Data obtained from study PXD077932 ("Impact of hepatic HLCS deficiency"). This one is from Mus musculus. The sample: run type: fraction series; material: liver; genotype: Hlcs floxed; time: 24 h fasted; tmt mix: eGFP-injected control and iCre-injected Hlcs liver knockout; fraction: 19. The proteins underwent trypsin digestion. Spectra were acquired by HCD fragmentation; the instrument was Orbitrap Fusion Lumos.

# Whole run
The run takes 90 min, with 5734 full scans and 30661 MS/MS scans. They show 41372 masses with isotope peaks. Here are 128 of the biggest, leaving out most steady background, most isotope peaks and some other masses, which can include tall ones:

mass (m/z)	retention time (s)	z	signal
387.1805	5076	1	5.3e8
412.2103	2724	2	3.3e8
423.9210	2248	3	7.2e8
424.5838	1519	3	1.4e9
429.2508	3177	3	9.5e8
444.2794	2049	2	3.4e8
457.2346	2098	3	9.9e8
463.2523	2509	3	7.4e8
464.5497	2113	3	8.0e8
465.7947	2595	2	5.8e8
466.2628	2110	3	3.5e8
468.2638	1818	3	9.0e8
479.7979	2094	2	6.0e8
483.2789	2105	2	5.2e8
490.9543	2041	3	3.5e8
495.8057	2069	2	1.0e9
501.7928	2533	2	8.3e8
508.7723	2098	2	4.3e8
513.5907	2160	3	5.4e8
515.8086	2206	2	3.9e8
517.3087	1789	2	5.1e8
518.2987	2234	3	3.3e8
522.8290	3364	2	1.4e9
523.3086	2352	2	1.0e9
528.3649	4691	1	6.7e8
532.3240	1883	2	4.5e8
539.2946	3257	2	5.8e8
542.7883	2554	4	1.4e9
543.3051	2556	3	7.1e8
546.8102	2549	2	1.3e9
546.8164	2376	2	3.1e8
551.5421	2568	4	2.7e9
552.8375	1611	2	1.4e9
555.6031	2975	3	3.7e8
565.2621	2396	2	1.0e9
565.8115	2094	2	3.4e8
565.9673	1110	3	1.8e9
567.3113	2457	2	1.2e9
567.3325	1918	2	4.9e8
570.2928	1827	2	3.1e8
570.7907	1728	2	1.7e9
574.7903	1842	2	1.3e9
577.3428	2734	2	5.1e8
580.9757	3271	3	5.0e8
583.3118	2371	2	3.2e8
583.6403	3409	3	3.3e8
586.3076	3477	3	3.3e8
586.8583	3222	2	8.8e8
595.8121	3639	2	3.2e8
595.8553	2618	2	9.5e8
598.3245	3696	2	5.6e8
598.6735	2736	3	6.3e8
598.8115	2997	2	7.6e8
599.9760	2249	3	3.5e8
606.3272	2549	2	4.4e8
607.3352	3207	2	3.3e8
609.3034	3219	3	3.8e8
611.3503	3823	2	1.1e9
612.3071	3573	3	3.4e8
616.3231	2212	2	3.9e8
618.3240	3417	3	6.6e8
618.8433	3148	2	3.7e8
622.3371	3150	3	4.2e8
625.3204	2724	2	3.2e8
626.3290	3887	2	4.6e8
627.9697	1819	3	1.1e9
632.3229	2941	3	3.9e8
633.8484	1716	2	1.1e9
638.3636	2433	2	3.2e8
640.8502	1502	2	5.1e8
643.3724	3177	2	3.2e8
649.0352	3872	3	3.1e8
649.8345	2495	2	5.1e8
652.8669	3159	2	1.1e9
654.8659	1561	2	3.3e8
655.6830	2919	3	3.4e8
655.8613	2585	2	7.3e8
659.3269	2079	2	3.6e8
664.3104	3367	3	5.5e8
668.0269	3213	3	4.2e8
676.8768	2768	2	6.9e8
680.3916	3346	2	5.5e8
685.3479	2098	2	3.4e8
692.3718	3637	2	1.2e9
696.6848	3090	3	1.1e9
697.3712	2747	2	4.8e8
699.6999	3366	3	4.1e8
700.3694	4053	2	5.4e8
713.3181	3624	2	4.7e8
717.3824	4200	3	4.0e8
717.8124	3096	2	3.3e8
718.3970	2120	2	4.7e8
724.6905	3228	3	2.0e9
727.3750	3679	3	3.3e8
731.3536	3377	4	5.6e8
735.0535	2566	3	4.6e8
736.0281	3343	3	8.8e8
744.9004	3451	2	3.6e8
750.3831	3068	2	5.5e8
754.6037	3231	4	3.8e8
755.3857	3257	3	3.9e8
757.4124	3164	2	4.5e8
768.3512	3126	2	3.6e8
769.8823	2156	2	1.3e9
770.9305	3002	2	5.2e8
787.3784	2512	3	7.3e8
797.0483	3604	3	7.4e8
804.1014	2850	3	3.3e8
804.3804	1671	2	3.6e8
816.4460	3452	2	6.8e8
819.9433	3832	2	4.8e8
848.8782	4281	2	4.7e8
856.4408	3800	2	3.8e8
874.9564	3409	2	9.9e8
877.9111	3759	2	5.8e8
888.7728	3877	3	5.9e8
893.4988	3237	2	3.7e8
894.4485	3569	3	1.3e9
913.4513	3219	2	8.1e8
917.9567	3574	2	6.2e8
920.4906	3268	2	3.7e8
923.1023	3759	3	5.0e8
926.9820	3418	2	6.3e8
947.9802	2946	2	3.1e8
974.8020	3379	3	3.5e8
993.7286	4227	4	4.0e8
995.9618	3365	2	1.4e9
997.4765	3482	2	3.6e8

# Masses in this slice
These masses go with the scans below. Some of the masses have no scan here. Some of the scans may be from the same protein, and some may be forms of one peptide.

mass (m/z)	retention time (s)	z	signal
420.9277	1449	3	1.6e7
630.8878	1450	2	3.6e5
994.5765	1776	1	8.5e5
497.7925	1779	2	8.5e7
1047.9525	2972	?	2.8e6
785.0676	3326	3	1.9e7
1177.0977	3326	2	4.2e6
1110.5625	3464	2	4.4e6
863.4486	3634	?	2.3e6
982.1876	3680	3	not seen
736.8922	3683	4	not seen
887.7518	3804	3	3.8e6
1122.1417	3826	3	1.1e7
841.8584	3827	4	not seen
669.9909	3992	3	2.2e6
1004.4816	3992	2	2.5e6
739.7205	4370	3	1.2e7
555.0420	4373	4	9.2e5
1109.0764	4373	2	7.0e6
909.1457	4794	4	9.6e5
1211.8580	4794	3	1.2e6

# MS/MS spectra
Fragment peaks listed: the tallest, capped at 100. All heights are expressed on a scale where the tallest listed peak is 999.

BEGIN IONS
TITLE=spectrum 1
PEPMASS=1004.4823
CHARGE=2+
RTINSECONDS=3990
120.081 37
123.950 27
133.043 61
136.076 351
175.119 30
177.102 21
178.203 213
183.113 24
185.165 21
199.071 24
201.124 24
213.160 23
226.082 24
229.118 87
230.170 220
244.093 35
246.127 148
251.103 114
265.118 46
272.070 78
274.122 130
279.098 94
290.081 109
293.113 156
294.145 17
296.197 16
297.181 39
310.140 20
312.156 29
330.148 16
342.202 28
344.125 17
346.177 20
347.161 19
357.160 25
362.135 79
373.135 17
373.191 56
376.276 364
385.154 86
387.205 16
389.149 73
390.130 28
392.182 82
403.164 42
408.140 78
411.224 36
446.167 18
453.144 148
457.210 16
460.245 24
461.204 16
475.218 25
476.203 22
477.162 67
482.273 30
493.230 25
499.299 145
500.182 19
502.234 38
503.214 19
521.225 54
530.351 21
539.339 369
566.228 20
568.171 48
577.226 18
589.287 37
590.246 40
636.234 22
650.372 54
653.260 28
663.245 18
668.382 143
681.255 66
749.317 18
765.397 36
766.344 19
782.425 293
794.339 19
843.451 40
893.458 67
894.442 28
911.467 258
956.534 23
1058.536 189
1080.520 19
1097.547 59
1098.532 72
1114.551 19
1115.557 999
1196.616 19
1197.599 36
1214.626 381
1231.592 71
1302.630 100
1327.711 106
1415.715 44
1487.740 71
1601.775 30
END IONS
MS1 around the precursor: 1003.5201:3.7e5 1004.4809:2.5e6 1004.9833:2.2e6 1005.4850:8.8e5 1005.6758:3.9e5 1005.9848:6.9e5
Peak labels:
- 376.276: y(1)
- 539.339: y(2)
- 668.382: y(3)
- 782.425: y(4)
- 911.467: y(5)
- 1058.536: y(6)
- 1115.557: y(7)
- 1214.626: y(8)
- 1327.711: y(9)
- 1487.740: y(10)
- 229.118: b(2)
- 392.182: b(3)
- 521.225: b(4)
- 681.255: b(5)
- 794.339: b(6)
- 650.372: y(3)-H2O
- 765.397: y(4)-NH3
- 893.458: y(5)-H2O
- 894.442: y(5)-NH3
- 1097.547: y(7)-H2O
- 1098.532: y(7)-NH3
- 1196.616: y(8)-H2O
- 1197.599: y(8)-NH3
- 503.214: b(4)-H2O
- 663.245: b(5)-H2O
- 201.124: a(2)
- 493.230: a(4)
- 653.260: a(5)
- 766.344: a(6)
- 185.165: int. LV-CO
- 213.160: int. LV
- 226.082: int. EN-H2O
- 244.093: int. EN
- 246.127: int. C[+57.0215]L-CO
- 251.103: int. DY-CO
- 265.118: int. YE-CO
- 272.070: int. EC[+57.0215]-H2O
- 274.122: int. C[+57.0215]L
- 279.098: int. DY
- 290.081: int. EC[+57.0215]
- 293.113: int. YE
- 373.135: int. ENE
- 373.191: int. C[+57.0215]LV
- 385.154: int. EC[+57.0215]L-H2O
- 390.130: int. DYE-H2O
- 403.164: int. EC[+57.0215]L
- 408.140: int. DYE
- 453.144: int. YEC[+57.0215]
- 502.234: int. EC[+57.0215]LV
- 566.228: int. YEC[+57.0215]L
- 568.171: int. DYEC[+57.0215]
- 120.081: imm(F)
- 133.043: imm(C(cam))
- 136.076: imm(Y)
- 230.170: tag ion
Hits:
#1 LDYEC[+57.0215]LVGFENEYK[+229.1629] | 99%
From: Complement factor H (Cfh, P06909)

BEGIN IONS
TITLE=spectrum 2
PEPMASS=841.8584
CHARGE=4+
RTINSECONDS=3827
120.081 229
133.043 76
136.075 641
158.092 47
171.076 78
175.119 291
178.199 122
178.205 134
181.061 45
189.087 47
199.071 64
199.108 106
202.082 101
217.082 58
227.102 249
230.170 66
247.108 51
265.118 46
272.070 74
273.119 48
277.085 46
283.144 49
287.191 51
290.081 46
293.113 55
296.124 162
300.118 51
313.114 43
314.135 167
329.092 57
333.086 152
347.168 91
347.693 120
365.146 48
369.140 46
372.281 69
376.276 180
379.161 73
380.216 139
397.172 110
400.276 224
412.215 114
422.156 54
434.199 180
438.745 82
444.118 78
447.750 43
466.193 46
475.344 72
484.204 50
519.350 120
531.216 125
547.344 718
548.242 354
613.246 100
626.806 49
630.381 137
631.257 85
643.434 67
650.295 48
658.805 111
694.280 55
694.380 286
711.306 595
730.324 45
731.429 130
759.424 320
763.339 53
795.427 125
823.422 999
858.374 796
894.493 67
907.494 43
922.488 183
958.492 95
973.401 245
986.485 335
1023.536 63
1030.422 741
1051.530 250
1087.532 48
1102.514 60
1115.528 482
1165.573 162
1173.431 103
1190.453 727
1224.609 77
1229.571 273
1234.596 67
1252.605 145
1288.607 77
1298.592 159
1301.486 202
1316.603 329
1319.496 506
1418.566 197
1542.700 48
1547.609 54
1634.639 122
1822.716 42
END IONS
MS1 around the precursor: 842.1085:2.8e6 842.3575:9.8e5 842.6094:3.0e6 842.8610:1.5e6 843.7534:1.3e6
Peak labels:
- 175.119: y(1)
- 347.168: y(3)
- 434.199: y(4)
- 548.242: y(5)
- 711.306: y(6)
- 858.374: y(7)
- 973.401: y(8)
- 1030.422: y(9)
- 1190.453: y(10)
- 1319.496: y(11)
- 1418.566: y(12)
- 1547.609: y(13)
- 1634.639: y(14)
- 1822.716: y(16)
- 287.191: b(1)
- 400.276: b(2)
- 547.344: b(3)
- 694.380: b(4)
- 823.422: b(5)
- 986.485: b(6)
- 1115.528: b(7)
- 1229.571: b(8)
- 1316.603: b(9)
- 1542.700: b(11)
- 158.092: y(1)-NH3
- 273.119: y(2)-NH3
- 531.216: y(5)-NH3
- 694.280: y(6)-NH3
- 1173.431: y(10)-NH3
- 1301.486: y(11)-H2O
- 630.381: b(4)-CH4SO
- 759.424: b(5)-CH4SO
- 922.488: b(6)-CH4SO
- 1051.530: b(7)-CH4SO
- 1165.573: b(8)-CH4SO
- 1252.605: b(9)-CH4SO
- 1298.592: b(9)-H2O
- 372.281: a(2)
- 519.350: a(3)
- 795.427: a(5)
- 958.492: a(6)
- 1087.532: a(7)
- 1288.607: a(9)
- 171.076: int. ST-H2O
- 189.087: int. ST
- 199.071: int. ES-H2O
- 199.108: int. PE-CO
- 202.082: int. NS
- 217.082: int. ES
- 227.102: int. PE
- 265.118: int. EY-CO
- 272.070: int. EC[+57.0215]-H2O
- 277.085: int. M[+15.9949]E
- 290.081: int. EC[+57.0215]
- 293.113: int. EY
- 296.124: int. SPE-H2O
- 314.135: int. SPE
- 333.086: int. C[+57.0215]GD
- 365.146: int. YNS
- 422.156: int. EYE
- 631.257: int. PESTSE
- 120.081: imm(F)
- 133.043: imm(C(cam))
- 136.075: imm(Y)
- 230.170: tag ion
Hits:
#1 [+229.1629]-GLFM[+15.9949]EYENSPESTSEVEC[+57.0215]GDFYNSGDR | 99%
From: Acyl-coenzyme A synthetase ACSM1, mitochondrial (Acsm1, Q91VA0)

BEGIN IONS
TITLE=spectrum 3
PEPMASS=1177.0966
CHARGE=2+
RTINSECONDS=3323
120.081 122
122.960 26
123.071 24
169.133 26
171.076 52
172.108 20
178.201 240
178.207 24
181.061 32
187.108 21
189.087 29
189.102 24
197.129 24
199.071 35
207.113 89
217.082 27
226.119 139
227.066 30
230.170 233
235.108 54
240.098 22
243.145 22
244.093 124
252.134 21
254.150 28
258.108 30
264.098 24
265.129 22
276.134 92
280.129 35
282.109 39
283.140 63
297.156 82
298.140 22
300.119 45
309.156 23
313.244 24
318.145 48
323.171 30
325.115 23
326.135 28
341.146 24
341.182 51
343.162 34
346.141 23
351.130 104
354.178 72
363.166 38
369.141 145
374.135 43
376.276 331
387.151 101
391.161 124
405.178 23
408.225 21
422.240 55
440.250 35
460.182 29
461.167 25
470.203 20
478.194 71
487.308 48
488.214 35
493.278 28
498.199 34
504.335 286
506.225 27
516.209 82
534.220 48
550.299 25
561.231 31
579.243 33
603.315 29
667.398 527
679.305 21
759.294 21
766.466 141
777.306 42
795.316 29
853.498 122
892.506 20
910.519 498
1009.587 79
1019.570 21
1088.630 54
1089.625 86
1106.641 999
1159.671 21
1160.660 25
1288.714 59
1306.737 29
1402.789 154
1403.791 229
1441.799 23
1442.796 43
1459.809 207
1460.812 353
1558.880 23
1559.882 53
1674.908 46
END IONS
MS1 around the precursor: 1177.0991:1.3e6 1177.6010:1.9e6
Peak labels:
- 376.276: y(1)
- 504.335: y(2)
- 667.398: y(3)
- 766.466: y(4)
- 853.498: y(5)
- 910.519: y(6)
- 1009.587: y(7)
- 1106.641: y(8)
- 1402.789: y(11)
- 1459.809: y(12)
- 1558.880: y(13)
- 217.082: b(2)
- 795.316: b(7)
- 487.308: y(2)-NH3
- 892.506: y(6)-H2O
- 1088.630: y(8)-H2O
- 1159.671: y(9)-H2O
- 1160.660: y(9)-NH3
- 1288.714: y(10)-NH3
- 1441.799: y(12)-H2O
- 1442.796: y(12)-NH3
- 199.071: b(2)-H2O
- 300.119: b(3)-H2O
- 387.151: b(4)-H2O
- 534.220: b(5)-H2O
- 777.306: b(7)-H2O
- 189.087: a(2)
- 169.133: int. PV-CO
- 187.108: int. SV
- 197.129: int. PV
- 207.113: int. SF-CO
- 226.119: int. PQ
- 235.108: int. SF
- 244.093: int. QD
- 254.150: int. VGP
- 276.134: int. FQ
- 283.140: int. GPQ
- 297.156: int. PQA
- 341.182: int. PVGS
- 343.162: int. QDV
- 354.178: int. GPQA
- 363.166: int. SFQ
- 391.161: int. FQD
- 440.250: int. PVGSV
- 478.194: int. SFQD
- 493.278: int. PQAPV
- 550.299: int. PQAPVG
- 603.315: int. PVGSVY
- 120.081: imm(F)
- 230.170: tag ion
- 1403.791: y(11) iso1
- 1460.812: y(12) iso1
Hits:
#1 ESTSFQDVGPQAPVGSVYQK[+229.1629] | 99%
From: Drebrin-like protein (Dbnl, Q62418)

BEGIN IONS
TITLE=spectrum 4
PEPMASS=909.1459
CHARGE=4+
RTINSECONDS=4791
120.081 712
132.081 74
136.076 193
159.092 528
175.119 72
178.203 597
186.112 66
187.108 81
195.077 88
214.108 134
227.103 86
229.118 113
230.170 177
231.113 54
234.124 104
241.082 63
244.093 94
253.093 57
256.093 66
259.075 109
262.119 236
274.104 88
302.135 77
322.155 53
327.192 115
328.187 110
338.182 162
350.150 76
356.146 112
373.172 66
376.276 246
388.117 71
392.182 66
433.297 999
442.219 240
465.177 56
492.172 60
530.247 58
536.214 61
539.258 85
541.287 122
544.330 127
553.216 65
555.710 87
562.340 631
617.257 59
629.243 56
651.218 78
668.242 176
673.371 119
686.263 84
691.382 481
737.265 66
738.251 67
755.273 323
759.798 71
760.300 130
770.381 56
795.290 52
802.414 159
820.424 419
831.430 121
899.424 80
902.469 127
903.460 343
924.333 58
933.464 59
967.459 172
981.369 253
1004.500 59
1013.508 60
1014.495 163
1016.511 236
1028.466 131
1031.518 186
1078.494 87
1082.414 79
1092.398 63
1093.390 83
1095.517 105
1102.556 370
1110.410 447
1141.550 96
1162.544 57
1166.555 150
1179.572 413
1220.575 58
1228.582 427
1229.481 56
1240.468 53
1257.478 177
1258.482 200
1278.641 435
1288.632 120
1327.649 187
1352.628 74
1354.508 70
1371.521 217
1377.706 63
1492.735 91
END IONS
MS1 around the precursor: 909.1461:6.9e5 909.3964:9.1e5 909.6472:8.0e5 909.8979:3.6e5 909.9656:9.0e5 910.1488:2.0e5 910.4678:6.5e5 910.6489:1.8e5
Peak labels:
- 376.276: y(1)
- 433.297: y(2)
- 562.340: y(3)
- 691.382: y(4)
- 820.424: y(5)
- 967.459: y(6)
- 1095.517: y(7)
- 1166.555: y(8)
- 1352.628: y(9)
- 553.216: b(4)
- 668.242: b(5)
- 755.273: b(6)
- 981.369: b(8)
- 1110.410: b(9)
- 555.710: b(9)^2
- 1257.478: b(10)
- 629.243: b(10)^2
- 1371.521: b(11)
- 686.263: b(11)^2
- 759.798: b(12)^2
- 544.330: y(3)-H2O
- 673.371: y(4)-H2O
- 802.414: y(5)-H2O
- 903.460: y(6)-CH4SO
- 1031.518: y(7)-CH4SO
- 1078.494: y(7)-NH3
- 539.258: y(7)-H2O^2
- 1102.556: y(8)-CH4SO
- 1288.632: y(9)-CH4SO
- 651.218: b(5)-NH3
- 737.265: b(6)-H2O
- 738.251: b(6)-NH3
- 1092.398: b(9)-H2O
- 1093.390: b(9)-NH3
- 1354.508: b(11)-NH3
- 1082.414: a(9)
- 1229.481: a(10)
- 227.103: int. PE
- 229.118: int. LD
- 234.124: int. FN-CO
- 253.093: int. DH
- 256.093: int. ASD-H2O
- 262.119: int. FN
- 274.104: int. ASD
- 302.135: int. SDV
- 322.155: int. YW-CO
- 328.187: int. DVL
- 350.150: int. YW
- 356.146: int. PEE
- 373.172: int. ASDV
- 392.182: int. LDY
- 465.177: int. DYW
- 536.214: int. DYWA
- 617.257: int. PEEFN
- 120.081: imm(F)
- 136.076: imm(Y)
- 159.092: imm(W)
- 230.170: tag ion
- 760.300: b(12)^2 iso1
- 1258.482: b(10) iso1
Hits:
#1 WNDHDSPEEFNFASDVLDYWAQM[+15.9949]EEEGK[+229.1629] | 99%
From: Acyl-coenzyme A synthetase ACSM1, mitochondrial (Acsm1, Q91VA0)

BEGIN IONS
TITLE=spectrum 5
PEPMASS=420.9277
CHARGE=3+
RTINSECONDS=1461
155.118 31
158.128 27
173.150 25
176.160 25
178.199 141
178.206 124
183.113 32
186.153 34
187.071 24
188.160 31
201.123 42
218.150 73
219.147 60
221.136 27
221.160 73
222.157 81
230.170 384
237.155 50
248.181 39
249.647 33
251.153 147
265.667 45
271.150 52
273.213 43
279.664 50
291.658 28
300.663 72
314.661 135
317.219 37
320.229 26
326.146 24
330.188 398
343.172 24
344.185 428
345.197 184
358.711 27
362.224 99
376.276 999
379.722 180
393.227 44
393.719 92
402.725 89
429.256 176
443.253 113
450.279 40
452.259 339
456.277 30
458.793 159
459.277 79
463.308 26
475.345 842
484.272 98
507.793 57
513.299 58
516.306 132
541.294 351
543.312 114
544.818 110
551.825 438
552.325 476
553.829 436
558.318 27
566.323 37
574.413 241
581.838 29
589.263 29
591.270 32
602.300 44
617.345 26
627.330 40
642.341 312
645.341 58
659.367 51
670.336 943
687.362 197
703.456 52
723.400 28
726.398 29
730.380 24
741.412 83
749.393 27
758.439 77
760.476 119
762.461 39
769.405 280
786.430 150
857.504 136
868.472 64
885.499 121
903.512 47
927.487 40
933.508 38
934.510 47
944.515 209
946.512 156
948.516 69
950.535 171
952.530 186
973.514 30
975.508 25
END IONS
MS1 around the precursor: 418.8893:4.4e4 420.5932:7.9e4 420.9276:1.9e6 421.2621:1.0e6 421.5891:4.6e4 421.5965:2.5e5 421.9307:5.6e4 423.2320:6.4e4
Peak labels:
- 376.276: y(1)
- 475.345: y(2)
- 574.413: y(3)
- 703.456: y(4)
- 760.476: y(5)
- 458.793: y(6)^2
- 345.197: b(1)
- 251.153: b(2)^2
- 558.318: b(3)
- 279.664: b(3)^2
- 687.362: b(4)
- 344.185: b(4)^2
- 786.430: b(5)
- 393.719: b(5)^2
- 885.499: b(6)
- 443.253: b(6)^2
- 450.279: y(6)-NH3^2
- 484.272: b(2)-NH3
- 541.294: b(3)-NH3
- 271.150: b(3)-NH3^2
- 670.336: b(4)-NH3
- 769.405: b(5)-NH3
- 868.472: b(6)-NH3
- 659.367: a(4)
- 758.439: a(5)
- 857.504: a(6)
- 187.071: int. GE
- 343.172: int. RGE
- 230.170: tag ion
Hits:
#1 [+229.1629]-DRGEVVK[+229.1629] | 99%
From: Acyl-coenzyme A synthetase ACSM1, mitochondrial (Acsm1, Q91VA0)

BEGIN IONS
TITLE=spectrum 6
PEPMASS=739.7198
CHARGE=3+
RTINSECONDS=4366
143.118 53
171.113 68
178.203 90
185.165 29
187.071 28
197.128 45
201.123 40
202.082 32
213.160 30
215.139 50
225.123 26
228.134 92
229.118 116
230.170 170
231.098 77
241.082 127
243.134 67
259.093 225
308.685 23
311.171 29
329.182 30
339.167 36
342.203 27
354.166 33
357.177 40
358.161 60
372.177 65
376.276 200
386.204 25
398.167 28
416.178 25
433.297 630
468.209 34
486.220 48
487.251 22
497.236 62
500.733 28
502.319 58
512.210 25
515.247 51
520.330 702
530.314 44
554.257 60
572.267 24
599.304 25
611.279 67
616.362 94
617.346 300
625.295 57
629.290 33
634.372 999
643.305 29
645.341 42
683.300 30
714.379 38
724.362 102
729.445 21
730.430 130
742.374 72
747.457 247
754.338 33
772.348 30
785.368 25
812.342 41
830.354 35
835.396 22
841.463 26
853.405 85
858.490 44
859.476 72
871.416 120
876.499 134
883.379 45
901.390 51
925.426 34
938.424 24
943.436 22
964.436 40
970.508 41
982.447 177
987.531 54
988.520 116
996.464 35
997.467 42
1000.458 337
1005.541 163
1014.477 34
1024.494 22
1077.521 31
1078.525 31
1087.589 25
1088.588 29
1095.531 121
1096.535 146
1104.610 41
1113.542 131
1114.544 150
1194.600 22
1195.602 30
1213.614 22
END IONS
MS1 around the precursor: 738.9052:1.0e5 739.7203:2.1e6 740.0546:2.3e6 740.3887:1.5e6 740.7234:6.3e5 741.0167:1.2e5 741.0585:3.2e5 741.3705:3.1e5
Peak labels:
- 376.276: y(1)
- 433.297: y(2)
- 520.330: y(3)
- 634.372: y(4)
- 747.457: y(5)
- 876.499: y(6)
- 1005.541: y(7)
- 1104.610: y(8)
- 171.113: b(2)
- 228.134: b(3)
- 329.182: b(4)
- 386.204: b(5)
- 515.247: b(6)
- 572.267: b(7)
- 629.290: b(8)
- 742.374: b(9)
- 871.416: b(10)
- 1000.458: b(11)
- 1113.542: b(12)
- 502.319: y(3)-H2O
- 616.362: y(4)-H2O
- 617.346: y(4)-NH3
- 308.685: y(4)-H2O^2
- 729.445: y(5)-H2O
- 730.430: y(5)-NH3
- 858.490: y(6)-H2O
- 859.476: y(6)-NH3
- 987.531: y(7)-H2O
- 988.520: y(7)-NH3
- 1087.589: y(8)-NH3
- 311.171: b(4)-H2O
- 497.236: b(6)-H2O
- 554.257: b(7)-H2O
- 611.279: b(8)-H2O
- 724.362: b(9)-H2O
- 853.405: b(10)-H2O
- 982.447: b(11)-H2O
- 1095.531: b(12)-H2O
- 1194.600: b(13)-H2O
- 143.118: a(2)
- 487.251: a(6)
- 714.379: a(9)
- 185.165: int. LV-CO
- 187.071: int. GE
- 201.123: int. VE-CO
- 202.082: int. NS
- 213.160: int. LV
- 215.139: int. LE-CO
- 225.123: int. LE-H2O
- 229.118: int. VE
- 231.098: int. EE-CO
- 241.082: int. EE-H2O
- 243.134: int. LE
- 259.093: int. EE
- 339.167: int. ELN-H2O
- 342.203: int. ELV
- 354.166: int. LEE-H2O
- 357.177: int. ELN
- 358.161: int. VEE
- 372.177: int. LEE
- 486.220: int. EELN
- 230.170: tag ion
- 1088.588: y(8)-NH3 iso1
- 1096.535: b(12)-H2O iso1
- 1114.544: b(12) iso1
- 1195.602: b(13)-H2O iso1
Hits:
#1 VAGTGEGGLEELVEELNSGK[+229.1629] | 99%
From: Drebrin-like protein (Dbnl, Q62418)

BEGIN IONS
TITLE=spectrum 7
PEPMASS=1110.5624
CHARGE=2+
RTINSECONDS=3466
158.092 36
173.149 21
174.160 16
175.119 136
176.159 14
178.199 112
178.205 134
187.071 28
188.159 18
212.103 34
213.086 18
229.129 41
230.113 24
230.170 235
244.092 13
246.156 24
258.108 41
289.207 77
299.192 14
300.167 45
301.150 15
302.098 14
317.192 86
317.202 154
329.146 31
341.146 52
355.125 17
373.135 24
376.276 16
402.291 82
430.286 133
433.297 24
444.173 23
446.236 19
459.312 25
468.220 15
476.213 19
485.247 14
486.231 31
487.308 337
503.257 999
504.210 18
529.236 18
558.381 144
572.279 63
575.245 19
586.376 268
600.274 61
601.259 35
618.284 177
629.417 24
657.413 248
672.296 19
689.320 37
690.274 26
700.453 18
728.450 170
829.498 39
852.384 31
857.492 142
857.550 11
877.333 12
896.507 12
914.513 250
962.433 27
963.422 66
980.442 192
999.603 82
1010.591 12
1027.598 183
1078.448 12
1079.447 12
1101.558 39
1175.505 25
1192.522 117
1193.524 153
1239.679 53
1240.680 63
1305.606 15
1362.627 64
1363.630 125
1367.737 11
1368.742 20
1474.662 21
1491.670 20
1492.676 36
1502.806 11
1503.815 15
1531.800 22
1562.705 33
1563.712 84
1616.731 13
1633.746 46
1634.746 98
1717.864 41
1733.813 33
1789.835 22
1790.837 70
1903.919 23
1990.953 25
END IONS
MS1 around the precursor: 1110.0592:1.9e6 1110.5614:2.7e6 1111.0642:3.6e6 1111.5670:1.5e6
Peak labels: no ion series assigned
Hits: none found
A peptide near this m/z would explain some peaks: [+229.1629]-SLGVAAEGLPDQYADGEAAR/2 at m/z 1110.06, with y(1) 175.119, y(2) 246.156, y(3) 317.192, b(2) 430.286, y(4) 446.236, b(3) 487.308, y(5) 503.257, b(4) 586.376, y(6) 618.284, b(5) 657.413, y(7) 689.320, b(6) 728.450, y(8) 852.384, b(7) 857.492, b(8) 914.513, y(9) 980.442, b(9) 1027.598, y(11) 1192.522, b(11) 1239.679, y(12) 1305.606, y(13) 1362.627, b(12) 1367.737, y(14) 1491.670, y(15) 1562.705, y(16) 1633.746, y(18) 1789.835

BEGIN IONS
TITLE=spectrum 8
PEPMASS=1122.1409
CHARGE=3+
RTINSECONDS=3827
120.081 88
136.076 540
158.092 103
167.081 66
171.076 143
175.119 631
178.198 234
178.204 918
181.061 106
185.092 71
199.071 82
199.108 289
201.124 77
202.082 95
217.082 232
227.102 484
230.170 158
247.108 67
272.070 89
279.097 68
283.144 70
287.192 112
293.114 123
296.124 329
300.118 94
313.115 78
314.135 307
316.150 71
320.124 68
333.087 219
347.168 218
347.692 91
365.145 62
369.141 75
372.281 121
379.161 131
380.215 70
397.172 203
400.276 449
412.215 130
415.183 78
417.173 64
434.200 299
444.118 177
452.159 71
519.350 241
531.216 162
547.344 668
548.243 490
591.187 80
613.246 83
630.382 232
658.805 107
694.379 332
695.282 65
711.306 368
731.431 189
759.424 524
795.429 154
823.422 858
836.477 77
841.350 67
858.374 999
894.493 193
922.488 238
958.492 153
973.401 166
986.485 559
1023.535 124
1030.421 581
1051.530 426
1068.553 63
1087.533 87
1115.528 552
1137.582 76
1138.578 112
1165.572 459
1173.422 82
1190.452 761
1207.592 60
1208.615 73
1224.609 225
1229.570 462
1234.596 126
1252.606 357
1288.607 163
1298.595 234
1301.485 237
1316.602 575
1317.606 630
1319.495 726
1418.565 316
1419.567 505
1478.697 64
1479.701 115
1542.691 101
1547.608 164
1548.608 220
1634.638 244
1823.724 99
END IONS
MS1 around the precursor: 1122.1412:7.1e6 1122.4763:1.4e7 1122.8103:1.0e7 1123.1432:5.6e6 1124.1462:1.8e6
The same neutral mass as scan 2, at another charge and at about the same time. The peaks in common include scan 2's y(7), y(8), y(9), y(10), y(11), y(12), y(13) and y(14).
Peak labels:
- 175.119: y(1)
- 347.168: y(3)
- 434.200: y(4)
- 548.243: y(5)
- 711.306: y(6)
- 858.374: y(7)
- 973.401: y(8)
- 1030.421: y(9)
- 1190.452: y(10)
- 1319.495: y(11)
- 1418.565: y(12)
- 1547.608: y(13)
- 1634.638: y(14)
- 287.192: b(1)
- 400.276: b(2)
- 547.344: b(3)
- 694.379: b(4)
- 823.422: b(5)
- 986.485: b(6)
- 1115.528: b(7)
- 1229.570: b(8)
- 1316.602: b(9)
- 1542.691: b(11)
- 158.092: y(1)-NH3
- 417.173: y(4)-NH3
- 531.216: y(5)-NH3
- 841.350: y(7)-NH3
- 1173.422: y(10)-NH3
- 1301.485: y(11)-H2O
- 630.382: b(4)-CH4SO
- 759.424: b(5)-CH4SO
- 922.488: b(6)-CH4SO
- 1051.530: b(7)-CH4SO
- 1165.572: b(8)-CH4SO
- 1252.606: b(9)-CH4SO
- 1298.595: b(9)-H2O
- 1478.697: b(11)-CH4SO
- 372.281: a(2)
- 519.350: a(3)
- 795.429: a(5)
- 958.492: a(6)
- 1087.533: a(7)
- 1288.607: a(9)
- 167.081: int. SP-H2O
- 185.092: int. SP
- 199.071: int. ES-H2O
- 199.108: int. PE-CO
- 202.082: int. NS
- 217.082: int. ES
- 227.102: int. PE
- 293.114: int. EY
- 296.124: int. SPE-H2O
- 314.135: int. SPE
- 316.150: int. SEV
- 320.124: int. GDF
- 333.087: int. C[+57.0215]GD
- 365.145: int. YNS
- 415.183: int. PEST
- 120.081: imm(F)
- 136.076: imm(Y)
- 230.170: tag ion
- 1317.606: b(9) iso1
- 1419.567: y(12) iso1
- 1548.608: y(13) iso1
Hits:
#1 [+229.1629]-GLFM[+15.9949]EYENSPESTSEVEC[+57.0215]GDFYNSGDR | 99%
From: Acyl-coenzyme A synthetase ACSM1, mitochondrial (Acsm1, Q91VA0)

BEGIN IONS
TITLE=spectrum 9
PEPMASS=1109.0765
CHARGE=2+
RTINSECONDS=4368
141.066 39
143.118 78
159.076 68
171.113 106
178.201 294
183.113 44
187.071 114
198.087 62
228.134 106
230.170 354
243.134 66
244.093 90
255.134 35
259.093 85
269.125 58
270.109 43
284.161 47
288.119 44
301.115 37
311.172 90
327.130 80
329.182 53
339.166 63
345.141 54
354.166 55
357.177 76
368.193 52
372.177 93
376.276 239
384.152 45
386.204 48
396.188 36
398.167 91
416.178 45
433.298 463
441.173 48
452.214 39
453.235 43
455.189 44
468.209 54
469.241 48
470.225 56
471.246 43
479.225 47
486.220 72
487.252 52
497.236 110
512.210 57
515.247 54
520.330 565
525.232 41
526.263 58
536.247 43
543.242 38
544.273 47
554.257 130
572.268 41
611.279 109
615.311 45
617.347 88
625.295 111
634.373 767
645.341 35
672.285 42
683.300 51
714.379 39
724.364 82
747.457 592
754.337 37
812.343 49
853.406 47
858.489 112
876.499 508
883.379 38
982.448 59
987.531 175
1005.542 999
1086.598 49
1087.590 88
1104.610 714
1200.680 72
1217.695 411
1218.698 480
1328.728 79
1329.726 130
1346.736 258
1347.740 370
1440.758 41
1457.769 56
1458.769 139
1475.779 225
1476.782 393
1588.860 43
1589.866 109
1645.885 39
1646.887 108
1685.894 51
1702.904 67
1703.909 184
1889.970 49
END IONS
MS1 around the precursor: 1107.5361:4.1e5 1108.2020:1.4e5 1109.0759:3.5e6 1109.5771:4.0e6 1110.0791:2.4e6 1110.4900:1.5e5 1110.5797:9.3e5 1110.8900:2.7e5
Same neutral mass as scan 6, at another charge and at about the same time. Recurring here: scan 6's y(1), y(2), y(3), y(4), y(5), y(6), y(7) and y(8).
Peak labels:
- 376.276: y(1)
- 433.298: y(2)
- 520.330: y(3)
- 634.373: y(4)
- 747.457: y(5)
- 876.499: y(6)
- 1005.542: y(7)
- 1104.610: y(8)
- 1217.695: y(9)
- 1346.736: y(10)
- 1475.779: y(11)
- 1588.860: y(12)
- 1645.885: y(13)
- 1702.904: y(14)
- 171.113: b(2)
- 228.134: b(3)
- 329.182: b(4)
- 386.204: b(5)
- 515.247: b(6)
- 572.268: b(7)
- 617.347: y(4)-NH3
- 858.489: y(6)-H2O
- 987.531: y(7)-H2O
- 1086.598: y(8)-H2O
- 1087.590: y(8)-NH3
- 1328.728: y(10)-H2O
- 1457.769: y(11)-H2O
- 1685.894: y(14)-NH3
- 311.172: b(4)-H2O
- 368.193: b(5)-H2O
- 497.236: b(6)-H2O
- 554.257: b(7)-H2O
- 611.279: b(8)-H2O
- 724.364: b(9)-H2O
- 853.406: b(10)-H2O
- 982.448: b(11)-H2O
- 143.118: a(2)
- 487.252: a(6)
- 544.273: a(7)
- 141.066: int. GT-H2O
- 159.076: int. GT
- 187.071: int. GE
- 243.134: int. LE
- 244.093: int. GEG
- 259.093: int. EE
- 270.109: int. TGE-H2O
- 288.119: int. TGE
- 301.115: int. GEGG
- 339.166: int. ELN-H2O
- 345.141: int. GTGE
- 354.166: int. LEE-H2O
- 357.177: int. ELN
- 372.177: int. LEE
- 471.246: int. EELV
- 486.220: int. EELN
- 230.170: tag ion
- 1218.698: y(9) iso1
- 1347.740: y(10) iso1
- 1476.782: y(11) iso1
Hits:
#1 VAGTGEGGLEELVEELNSGK[+229.1629] | 99%
From: Drebrin-like protein (Dbnl, Q62418)

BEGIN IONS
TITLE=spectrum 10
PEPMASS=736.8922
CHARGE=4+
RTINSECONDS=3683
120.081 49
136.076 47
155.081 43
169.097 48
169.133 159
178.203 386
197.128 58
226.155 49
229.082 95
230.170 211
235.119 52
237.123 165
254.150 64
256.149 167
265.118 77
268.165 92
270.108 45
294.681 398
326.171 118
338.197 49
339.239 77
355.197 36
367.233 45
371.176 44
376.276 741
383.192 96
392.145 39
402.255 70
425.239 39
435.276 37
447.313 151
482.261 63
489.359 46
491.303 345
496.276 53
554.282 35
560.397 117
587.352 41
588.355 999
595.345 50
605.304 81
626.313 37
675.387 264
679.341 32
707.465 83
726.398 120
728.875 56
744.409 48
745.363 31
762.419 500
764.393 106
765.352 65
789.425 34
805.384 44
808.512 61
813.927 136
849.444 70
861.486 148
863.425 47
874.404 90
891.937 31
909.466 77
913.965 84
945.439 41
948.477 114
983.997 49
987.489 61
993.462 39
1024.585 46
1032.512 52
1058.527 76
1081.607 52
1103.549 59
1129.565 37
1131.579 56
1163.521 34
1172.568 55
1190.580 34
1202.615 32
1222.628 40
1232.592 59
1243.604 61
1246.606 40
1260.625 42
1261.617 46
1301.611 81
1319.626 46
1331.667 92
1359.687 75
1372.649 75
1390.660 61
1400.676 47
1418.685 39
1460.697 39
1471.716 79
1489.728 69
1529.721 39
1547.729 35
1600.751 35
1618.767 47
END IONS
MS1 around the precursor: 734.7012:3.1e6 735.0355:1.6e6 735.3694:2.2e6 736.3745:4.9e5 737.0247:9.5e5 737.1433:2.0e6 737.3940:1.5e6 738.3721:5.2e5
Peak labels:
- 376.276: y(1)
- 491.303: y(2)
- 588.355: y(3)
- 294.681: y(3)^2
- 675.387: y(4)
- 338.197: y(4)^2
- 762.419: y(5)
- 861.486: y(6)
- 268.165: b(3)
- 367.233: b(4)
- 496.276: b(5)
- 595.345: b(6)
- 909.466: b(9)
- 1222.628: b(12)
- 1359.687: b(13)
- 728.875: b(14)^2
- 764.393: b(15)^2
- 813.927: b(16)^2
- 849.444: b(17)^2
- 913.965: b(18)^2
- 744.409: y(5)-H2O
- 948.477: b(19)-H2O^2
- 983.997: b(20)-H2O^2
- 339.239: a(4)
- 155.081: int. GP
- 169.097: int. PA
- 169.133: int. PV-CO
- 197.128: int. PV
- 235.119: int. HP
- 254.150: int. GPV
- 326.171: int. PVE
- 383.192: int. GPVE
- 425.239: int. PVEV
- 554.282: int. PVEVE
- 230.170: tag ion
Hits:
#1 IGPVEVENALAEHPAVAESAVVSSPDK[+229.1629] | 99%
From: Acyl-coenzyme A synthetase ACSM1, mitochondrial (Acsm1, Q91VA0)

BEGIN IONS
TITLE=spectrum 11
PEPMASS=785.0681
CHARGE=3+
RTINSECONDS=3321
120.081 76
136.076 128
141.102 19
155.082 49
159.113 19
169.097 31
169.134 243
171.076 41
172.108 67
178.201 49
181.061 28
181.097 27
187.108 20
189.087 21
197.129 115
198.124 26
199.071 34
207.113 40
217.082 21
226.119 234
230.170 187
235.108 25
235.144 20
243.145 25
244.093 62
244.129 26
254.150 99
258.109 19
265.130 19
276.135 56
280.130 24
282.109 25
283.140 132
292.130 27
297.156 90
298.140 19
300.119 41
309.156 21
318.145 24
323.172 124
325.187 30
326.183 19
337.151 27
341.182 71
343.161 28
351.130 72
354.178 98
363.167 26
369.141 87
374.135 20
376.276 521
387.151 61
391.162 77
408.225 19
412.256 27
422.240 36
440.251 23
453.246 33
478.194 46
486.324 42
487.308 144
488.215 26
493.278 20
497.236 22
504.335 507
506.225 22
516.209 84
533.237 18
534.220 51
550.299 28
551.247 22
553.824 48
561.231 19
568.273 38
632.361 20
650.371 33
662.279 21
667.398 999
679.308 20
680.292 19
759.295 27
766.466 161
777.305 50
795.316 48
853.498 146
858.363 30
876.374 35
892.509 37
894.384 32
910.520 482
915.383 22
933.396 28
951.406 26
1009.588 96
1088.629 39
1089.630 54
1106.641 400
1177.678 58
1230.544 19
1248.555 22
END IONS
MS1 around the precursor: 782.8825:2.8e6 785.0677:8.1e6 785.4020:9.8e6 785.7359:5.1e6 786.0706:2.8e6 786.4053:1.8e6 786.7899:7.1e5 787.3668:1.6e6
Same neutral mass as scan 3, at another charge and at about the same time. Shared peaks include scan 3's y(1), y(2), y(3), y(4), y(5), y(6), y(7) and y(8).
Peak labels:
- 376.276: y(1)
- 504.335: y(2)
- 667.398: y(3)
- 766.466: y(4)
- 853.498: y(5)
- 910.520: y(6)
- 1009.588: y(7)
- 1106.641: y(8)
- 553.824: y(8)^2
- 1177.678: y(9)
- 217.082: b(2)
- 680.292: b(6)
- 795.316: b(7)
- 894.384: b(8)
- 951.406: b(9)
- 486.324: y(2)-H2O
- 487.308: y(2)-NH3
- 650.371: y(3)-NH3
- 892.509: y(6)-H2O
- 1088.629: y(8)-H2O
- 199.071: b(2)-H2O
- 300.119: b(3)-H2O
- 387.151: b(4)-H2O
- 534.220: b(5)-H2O
- 662.279: b(6)-H2O
- 777.305: b(7)-H2O
- 876.374: b(8)-H2O
- 933.396: b(9)-H2O
- 189.087: a(2)
- 141.102: int. AP-CO
- 155.082: int. GP
- 159.113: int. SV-CO
- 169.097: int. AP
- 169.134: int. PV-CO
- 187.108: int. SV
- 197.129: int. PV
- 198.124: int. PQ-CO
- 207.113: int. SF-CO
- 226.119: int. PQ
- 235.108: int. SF
- 244.093: int. QD
- 244.129: int. VGS
- 254.150: int. VGP
- 276.135: int. FQ
- 283.140: int. GPQ
- 292.130: int. YQ
- 297.156: int. PQA
- 325.187: int. APVG
- 341.182: int. PVGS
- 343.161: int. QDV
- 354.178: int. GPQA
- 363.167: int. SFQ
- 391.162: int. FQD
- 440.251: int. PVGSV
- 478.194: int. SFQD
- 493.278: int. PQAPV
- 550.299: int. PQAPVG
- 120.081: imm(F)
- 136.076: imm(Y)
- 230.170: tag ion
Hits:
#1 ESTSFQDVGPQAPVGSVYQK[+229.1629] | 99%
From: Drebrin-like protein (Dbnl, Q62418)

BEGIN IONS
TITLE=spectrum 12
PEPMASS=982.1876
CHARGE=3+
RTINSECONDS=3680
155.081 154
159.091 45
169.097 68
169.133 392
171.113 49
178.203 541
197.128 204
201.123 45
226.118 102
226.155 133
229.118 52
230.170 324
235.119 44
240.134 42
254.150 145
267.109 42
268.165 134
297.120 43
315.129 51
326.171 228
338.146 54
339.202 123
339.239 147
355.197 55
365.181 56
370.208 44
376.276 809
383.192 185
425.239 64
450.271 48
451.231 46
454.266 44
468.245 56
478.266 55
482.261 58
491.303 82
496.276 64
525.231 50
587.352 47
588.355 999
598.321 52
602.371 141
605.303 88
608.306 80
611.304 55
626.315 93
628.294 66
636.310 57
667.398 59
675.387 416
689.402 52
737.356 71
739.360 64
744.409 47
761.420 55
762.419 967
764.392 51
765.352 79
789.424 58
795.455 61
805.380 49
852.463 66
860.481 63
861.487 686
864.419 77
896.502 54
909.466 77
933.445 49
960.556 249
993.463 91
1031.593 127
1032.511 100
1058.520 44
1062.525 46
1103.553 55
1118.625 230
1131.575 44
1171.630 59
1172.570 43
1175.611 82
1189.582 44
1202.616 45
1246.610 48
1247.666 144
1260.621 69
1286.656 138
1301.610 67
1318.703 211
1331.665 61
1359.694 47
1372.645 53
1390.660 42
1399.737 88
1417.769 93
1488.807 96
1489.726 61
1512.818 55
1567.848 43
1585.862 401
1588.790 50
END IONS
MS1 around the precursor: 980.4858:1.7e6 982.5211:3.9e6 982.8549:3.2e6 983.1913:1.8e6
Same neutral mass as scan 10, at another charge and at about the same time. Recurring here: that scan's b(13), b(15)^2, y(1), y(2), y(3), y(4), y(5) and y(6).
Peak labels:
- 376.276: y(1)
- 491.303: y(2)
- 588.355: y(3)
- 675.387: y(4)
- 762.419: y(5)
- 861.487: y(6)
- 960.556: y(7)
- 1031.593: y(8)
- 1118.625: y(9)
- 1247.666: y(10)
- 1318.703: y(11)
- 1417.769: y(12)
- 1488.807: y(13)
- 1585.862: y(14)
- 1175.611: y(21)^2
- 171.113: b(2)
- 268.165: b(3)
- 496.276: b(5)
- 909.466: b(9)
- 1359.694: b(13)
- 764.392: b(15)^2
- 744.409: y(5)-H2O
- 1567.848: y(14)-H2O
- 478.266: b(5)-H2O
- 155.081: int. GP
- 169.097: int. PA
- 169.133: int. PV-CO
- 197.128: int. PV
- 201.123: int. VE-CO
- 229.118: int. VE
- 235.119: int. HP
- 254.150: int. GPV
- 267.109: int. EH
- 297.120: int. ENA-H2O
- 315.129: int. ENA
- 326.171: int. PVE
- 338.146: int. AEH
- 339.202: int. PAVA
- 370.208: int. NALA
- 383.192: int. GPVE
- 425.239: int. PVEV
- 451.231: int. LAEH
- 468.245: int. PAVAE
- 230.170: tag ion
Hits:
#1 IGPVEVENALAEHPAVAESAVVSSPDK[+229.1629] | 99%
From: Acyl-coenzyme A synthetase ACSM1, mitochondrial (Acsm1, Q91VA0)

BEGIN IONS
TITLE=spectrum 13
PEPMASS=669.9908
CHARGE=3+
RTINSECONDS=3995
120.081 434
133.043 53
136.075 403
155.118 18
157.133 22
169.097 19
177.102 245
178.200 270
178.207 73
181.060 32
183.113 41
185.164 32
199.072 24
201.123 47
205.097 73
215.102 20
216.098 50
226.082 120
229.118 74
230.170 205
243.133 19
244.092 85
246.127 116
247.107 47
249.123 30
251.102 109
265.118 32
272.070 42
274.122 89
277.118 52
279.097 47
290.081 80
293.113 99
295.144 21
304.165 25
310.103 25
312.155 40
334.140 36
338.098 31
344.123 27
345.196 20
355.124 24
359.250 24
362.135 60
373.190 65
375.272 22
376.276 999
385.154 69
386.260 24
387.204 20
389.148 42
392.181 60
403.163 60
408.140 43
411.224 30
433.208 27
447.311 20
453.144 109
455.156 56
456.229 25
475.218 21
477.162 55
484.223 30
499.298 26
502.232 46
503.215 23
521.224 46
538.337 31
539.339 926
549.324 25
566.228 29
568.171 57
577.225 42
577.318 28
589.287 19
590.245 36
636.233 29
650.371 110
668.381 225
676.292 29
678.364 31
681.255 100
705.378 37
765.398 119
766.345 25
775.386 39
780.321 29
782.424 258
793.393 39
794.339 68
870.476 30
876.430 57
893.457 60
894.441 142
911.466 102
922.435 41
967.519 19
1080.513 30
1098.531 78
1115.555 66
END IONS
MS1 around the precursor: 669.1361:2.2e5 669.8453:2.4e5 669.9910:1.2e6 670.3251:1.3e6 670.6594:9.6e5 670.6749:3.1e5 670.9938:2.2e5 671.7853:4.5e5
Same neutral mass as scan 1, in a different charge state and at about the same time. Shared peaks include that scan's b(5), b(6), y(1), y(2), y(3), y(4), y(5) and y(7).
Peak labels:
- 376.276: y(1)
- 539.339: y(2)
- 668.381: y(3)
- 782.424: y(4)
- 911.466: y(5)
- 1115.555: y(7)
- 229.118: b(2)
- 392.181: b(3)
- 521.224: b(4)
- 681.255: b(5)
- 794.339: b(6)
- 359.250: y(1)-NH3
- 650.371: y(3)-H2O
- 765.398: y(4)-NH3
- 893.457: y(5)-H2O
- 894.441: y(5)-NH3
- 1098.531: y(7)-NH3
- 503.215: b(4)-H2O
- 201.123: a(2)
- 766.345: a(6)
- 177.102: int. GF-CO
- 205.097: int. GF
- 216.098: int. EN-CO
- 226.082: int. EN-H2O
- 244.092: int. EN
- 246.127: int. C[+57.0215]L-CO
- 249.123: int. FE-CO
- 251.102: int. DY-CO
- 265.118: int. YE-CO
- 272.070: int. EC[+57.0215]-H2O
- 274.122: int. C[+57.0215]L
- 277.118: int. FE
- 279.097: int. DY
- 290.081: int. EC[+57.0215]
- 293.113: int. YE
- 304.165: int. VGF
- 334.140: int. GFE
- 373.190: int. C[+57.0215]LV
- 385.154: int. EC[+57.0215]L-H2O
- 403.163: int. EC[+57.0215]L
- 408.140: int. DYE
- 433.208: int. VGFE
- 453.144: int. YEC[+57.0215]
- 502.232: int. EC[+57.0215]LV
- 566.228: int. YEC[+57.0215]L
- 568.171: int. DYEC[+57.0215]
- 120.081: imm(F)
- 133.043: imm(C(cam))
- 136.075: imm(Y)
- 230.170: tag ion
Hits:
#1 LDYEC[+57.0215]LVGFENEYK[+229.1629] | 99%
From: Complement factor H (Cfh, P06909)

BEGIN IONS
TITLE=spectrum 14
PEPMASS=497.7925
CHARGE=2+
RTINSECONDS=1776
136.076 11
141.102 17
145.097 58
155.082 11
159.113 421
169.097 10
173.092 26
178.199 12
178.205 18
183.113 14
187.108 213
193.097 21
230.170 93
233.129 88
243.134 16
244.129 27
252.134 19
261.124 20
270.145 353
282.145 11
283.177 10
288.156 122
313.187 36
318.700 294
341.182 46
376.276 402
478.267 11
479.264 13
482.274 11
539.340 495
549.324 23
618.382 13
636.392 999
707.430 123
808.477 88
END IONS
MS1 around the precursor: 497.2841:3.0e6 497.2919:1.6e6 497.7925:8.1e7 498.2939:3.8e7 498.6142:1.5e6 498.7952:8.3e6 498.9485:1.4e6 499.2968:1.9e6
Peak labels:
- 376.276: y(1)
- 539.340: y(2)
- 636.392: y(3)
- 707.430: y(4)
- 808.477: y(5)
- 187.108: b(2)
- 288.156: b(3)
- 618.382: y(3)-H2O
- 169.097: b(2)-H2O
- 270.145: b(3)-H2O
- 341.182: b(4)-H2O
- 159.113: a(2)
- 145.097: int. TA-CO
- 155.082: int. TA-H2O
- 173.092: int. TA
- 233.129: int. PY-CO
- 261.124: int. PY
- 136.076: imm(Y)
- 230.170: tag ion
Hits:
#1 SVTAPYK[+229.1629] | 99%
From: Acyl-coenzyme A synthetase ACSM1, mitochondrial (Acsm1, Q91VA0) (or a close relative)

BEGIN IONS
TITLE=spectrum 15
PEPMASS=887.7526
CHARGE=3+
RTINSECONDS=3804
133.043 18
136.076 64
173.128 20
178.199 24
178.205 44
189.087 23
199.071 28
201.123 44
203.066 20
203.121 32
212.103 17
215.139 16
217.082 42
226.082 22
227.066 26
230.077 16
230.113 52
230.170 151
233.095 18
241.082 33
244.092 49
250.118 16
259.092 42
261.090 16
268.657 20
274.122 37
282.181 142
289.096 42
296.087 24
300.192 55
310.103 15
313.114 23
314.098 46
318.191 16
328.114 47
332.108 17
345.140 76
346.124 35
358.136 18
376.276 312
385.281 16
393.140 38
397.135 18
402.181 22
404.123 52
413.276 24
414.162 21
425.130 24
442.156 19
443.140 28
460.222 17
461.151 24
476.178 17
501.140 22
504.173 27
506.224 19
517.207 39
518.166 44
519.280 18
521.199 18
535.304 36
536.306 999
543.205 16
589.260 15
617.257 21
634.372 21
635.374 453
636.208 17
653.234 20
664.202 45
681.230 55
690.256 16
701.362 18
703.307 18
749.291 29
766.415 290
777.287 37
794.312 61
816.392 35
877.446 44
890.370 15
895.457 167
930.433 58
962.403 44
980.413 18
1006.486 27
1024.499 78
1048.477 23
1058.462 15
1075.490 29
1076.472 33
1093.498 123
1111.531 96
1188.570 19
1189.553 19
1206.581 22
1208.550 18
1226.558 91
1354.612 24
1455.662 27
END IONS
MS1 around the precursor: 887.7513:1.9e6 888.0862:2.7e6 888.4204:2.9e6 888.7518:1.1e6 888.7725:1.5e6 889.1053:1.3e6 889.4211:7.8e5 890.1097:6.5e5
Peak labels:
- 376.276: y(1)
- 536.306: y(2)
- 268.657: y(2)^2
- 635.374: y(3)
- 318.191: y(3)^2
- 766.415: y(4)
- 895.457: y(5)
- 1024.499: y(6)
- 1111.531: y(7)
- 1226.558: y(8)
- 1354.612: y(9)
- 1455.662: y(10)
- 201.123: b(2)
- 300.192: b(3)
- 413.276: b(4)
- 701.362: b(6)
- 816.392: b(7)
- 930.433: b(8)
- 1093.498: b(9)
- 1206.581: b(10)
- 519.280: y(2)-NH3
- 877.446: y(5)-H2O
- 1006.486: y(6)-H2O
- 1208.550: y(8)-H2O
- 282.181: b(3)-H2O
- 1075.490: b(9)-H2O
- 1076.472: b(9)-NH3
- 1188.570: b(10)-H2O
- 1189.553: b(10)-NH3
- 173.128: a(2)
- 385.281: a(4)
- 189.087: int. SE-CO
- 199.071: int. SE-H2O
- 203.066: int. DS
- 212.103: int. TQ-H2O
- 215.139: int. LT
- 217.082: int. SE
- 230.077: int. DN
- 230.113: int. TQ
- 233.095: int. EM-CO
- 241.082: int. EE-H2O
- 244.092: int. QD
- 259.092: int. EE
- 261.090: int. EM
- 274.122: int. LC[+57.0215]
- 289.096: int. C[+57.0215]Q
- 314.098: int. DSE-H2O
- 328.114: int. SEE-H2O
- 332.108: int. DSE
- 345.140: int. TQD
- 346.124: int. SEE
- 358.136: int. QDN
- 393.140: int. DNY
- 402.181: int. LC[+57.0215]Q
- 404.123: int. C[+57.0215]QD
- 460.222: int. SVLC[+57.0215]
- 461.151: int. DSEE
- 506.224: int. DNYL
- 517.207: int. LC[+57.0215]QD
- 518.166: int. C[+57.0215]QDN
- 521.199: int. QDNY
- 133.043: imm(C(cam))
- 136.076: imm(Y)
- 230.170: tag ion
Hits:
#1 LSVLC[+57.0215]QDNYLTQDSEEMVC[+57.0215]K[+229.1629] | 99%
From: Complement factor H (Cfh, P06909)

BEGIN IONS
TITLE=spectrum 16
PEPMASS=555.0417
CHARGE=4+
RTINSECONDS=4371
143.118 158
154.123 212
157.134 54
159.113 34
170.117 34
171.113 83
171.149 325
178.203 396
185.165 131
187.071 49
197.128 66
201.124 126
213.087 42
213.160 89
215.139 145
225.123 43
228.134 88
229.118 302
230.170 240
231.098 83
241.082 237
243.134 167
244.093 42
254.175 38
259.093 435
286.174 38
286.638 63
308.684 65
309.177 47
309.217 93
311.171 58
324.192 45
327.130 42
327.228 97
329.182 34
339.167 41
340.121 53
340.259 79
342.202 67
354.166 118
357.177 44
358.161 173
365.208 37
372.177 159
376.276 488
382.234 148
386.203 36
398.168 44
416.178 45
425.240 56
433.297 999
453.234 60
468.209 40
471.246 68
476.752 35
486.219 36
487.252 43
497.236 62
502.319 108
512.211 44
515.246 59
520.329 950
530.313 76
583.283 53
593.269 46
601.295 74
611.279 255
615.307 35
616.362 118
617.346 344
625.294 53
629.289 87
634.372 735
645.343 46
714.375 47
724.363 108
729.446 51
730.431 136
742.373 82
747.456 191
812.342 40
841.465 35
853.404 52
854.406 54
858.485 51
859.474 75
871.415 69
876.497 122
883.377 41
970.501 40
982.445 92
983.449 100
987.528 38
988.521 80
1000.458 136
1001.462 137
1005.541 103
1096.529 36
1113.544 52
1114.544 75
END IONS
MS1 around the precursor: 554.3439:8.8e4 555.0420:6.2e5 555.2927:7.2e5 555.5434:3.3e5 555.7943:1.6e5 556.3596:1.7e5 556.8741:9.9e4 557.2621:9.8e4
Same neutral mass as scan 6, in a different charge state and at about the same time. Recurring here: that scan's b(12), y(1), y(2), y(3), y(4), y(5), y(6) and y(7).
Peak labels:
- 376.276: y(1)
- 433.297: y(2)
- 520.329: y(3)
- 634.372: y(4)
- 747.456: y(5)
- 876.497: y(6)
- 1005.541: y(7)
- 171.113: b(2)
- 228.134: b(3)
- 329.182: b(4)
- 386.203: b(5)
- 515.246: b(6)
- 629.289: b(8)
- 742.373: b(9)
- 871.415: b(10)
- 1000.458: b(11)
- 1113.544: b(12)
- 502.319: y(3)-H2O
- 616.362: y(4)-H2O
- 617.346: y(4)-NH3
- 308.684: y(4)-H2O^2
- 309.177: y(4)-NH3^2
- 729.446: y(5)-H2O
- 730.431: y(5)-NH3
- 858.485: y(6)-H2O
- 859.474: y(6)-NH3
- 987.528: y(7)-H2O
- 988.521: y(7)-NH3
- 311.171: b(4)-H2O
- 497.236: b(6)-H2O
- 611.279: b(8)-H2O
- 724.363: b(9)-H2O
- 853.404: b(10)-H2O
- 982.445: b(11)-H2O
- 143.118: a(2)
- 487.252: a(6)
- 601.295: a(8)
- 714.375: a(9)
- 185.165: int. LV-CO
- 187.071: int. GE
- 201.124: int. VE-CO
- 213.160: int. LV
- 215.139: int. LE-CO
- 225.123: int. LE-H2O
- 229.118: int. VE
- 231.098: int. EE-CO
- 241.082: int. EE-H2O
- 243.134: int. LE
- 244.093: int. GEG
- 259.093: int. EE
- 324.192: int. ELV-H2O
- 339.167: int. ELN-H2O
- 342.202: int. ELV
- 354.166: int. LEE-H2O
- 357.177: int. ELN
- 358.161: int. VEE
- 372.177: int. LEE
- 471.246: int. EELV
- 486.219: int. EELN
- 230.170: tag ion
- 854.406: b(10)-H2O iso1
- 983.449: b(11)-H2O iso1
- 1001.462: b(11) iso1
Hits:
#1 VAGTGEGGLEELVEELNSGK[+229.1629] | 99%
From: Drebrin-like protein (Dbnl, Q62418)

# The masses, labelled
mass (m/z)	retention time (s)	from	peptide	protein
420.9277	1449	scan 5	[+229.1629]-DRGEVVK[+229.1629]	Acsm1
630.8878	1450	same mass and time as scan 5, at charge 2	[+229.1629]-DRGEVVK[+229.1629]	Acsm1
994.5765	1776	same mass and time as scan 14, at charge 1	SVTAPYK[+229.1629]	Acsm1 (or a close relative)
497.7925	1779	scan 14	SVTAPYK[+229.1629]	Acsm1 (or a close relative)
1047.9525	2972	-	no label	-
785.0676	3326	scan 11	ESTSFQDVGPQAPVGSVYQK[+229.1629]	Dbnl
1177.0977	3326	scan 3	ESTSFQDVGPQAPVGSVYQK[+229.1629]	Dbnl
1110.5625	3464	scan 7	no label	-
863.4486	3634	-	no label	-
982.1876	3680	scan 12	IGPVEVENALAEHPAVAESAVVSSPDK[+229.1629]	Acsm1
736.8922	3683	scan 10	IGPVEVENALAEHPAVAESAVVSSPDK[+229.1629]	Acsm1
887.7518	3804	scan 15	LSVLC[+57.0215]QDNYLTQDSEEMVC[+57.0215]K[+229.1629]	Cfh
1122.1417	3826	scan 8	[+229.1629]-GLFM[+15.9949]EYENSPESTSEVEC[+57.0215]GDFYNSGDR	Acsm1
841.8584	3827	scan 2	[+229.1629]-GLFM[+15.9949]EYENSPESTSEVEC[+57.0215]GDFYNSGDR	Acsm1
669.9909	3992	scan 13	LDYEC[+57.0215]LVGFENEYK[+229.1629]	Cfh
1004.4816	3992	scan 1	LDYEC[+57.0215]LVGFENEYK[+229.1629]	Cfh
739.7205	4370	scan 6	VAGTGEGGLEELVEELNSGK[+229.1629]	Dbnl
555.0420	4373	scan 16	VAGTGEGGLEELVEELNSGK[+229.1629]	Dbnl
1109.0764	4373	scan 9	VAGTGEGGLEELVEELNSGK[+229.1629]	Dbnl
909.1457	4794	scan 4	WNDHDSPEEFNFASDVLDYWAQM[+15.9949]EEEGK[+229.1629]	Acsm1
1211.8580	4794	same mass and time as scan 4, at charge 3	WNDHDSPEEFNFASDVLDYWAQM[+15.9949]EEEGK[+229.1629]	Acsm1

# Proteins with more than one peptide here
- Scans 1, 13 and 15: 2 peptides of Complement factor H (Cfh, P06909). These scans cover residues 532-545 and 832-851 of its 1234 residues.
- Scans 2, 4, 5, 8, 10, 12 and 14: 5 peptides of Acyl-coenzyme A synthetase ACSM1, mitochondrial (Acsm1, Q91VA0). These scans cover residues 36-63, 423-449, 475-508 and 535-541 of its 573 residues. 1 of the peptides could also come from a close relative.
- Scans 3, 6, 9, 11 and 16: 2 peptides of Drebrin-like protein (Dbnl, Q62418). These scans cover residues 42-61 and 145-164 of its 436 residues.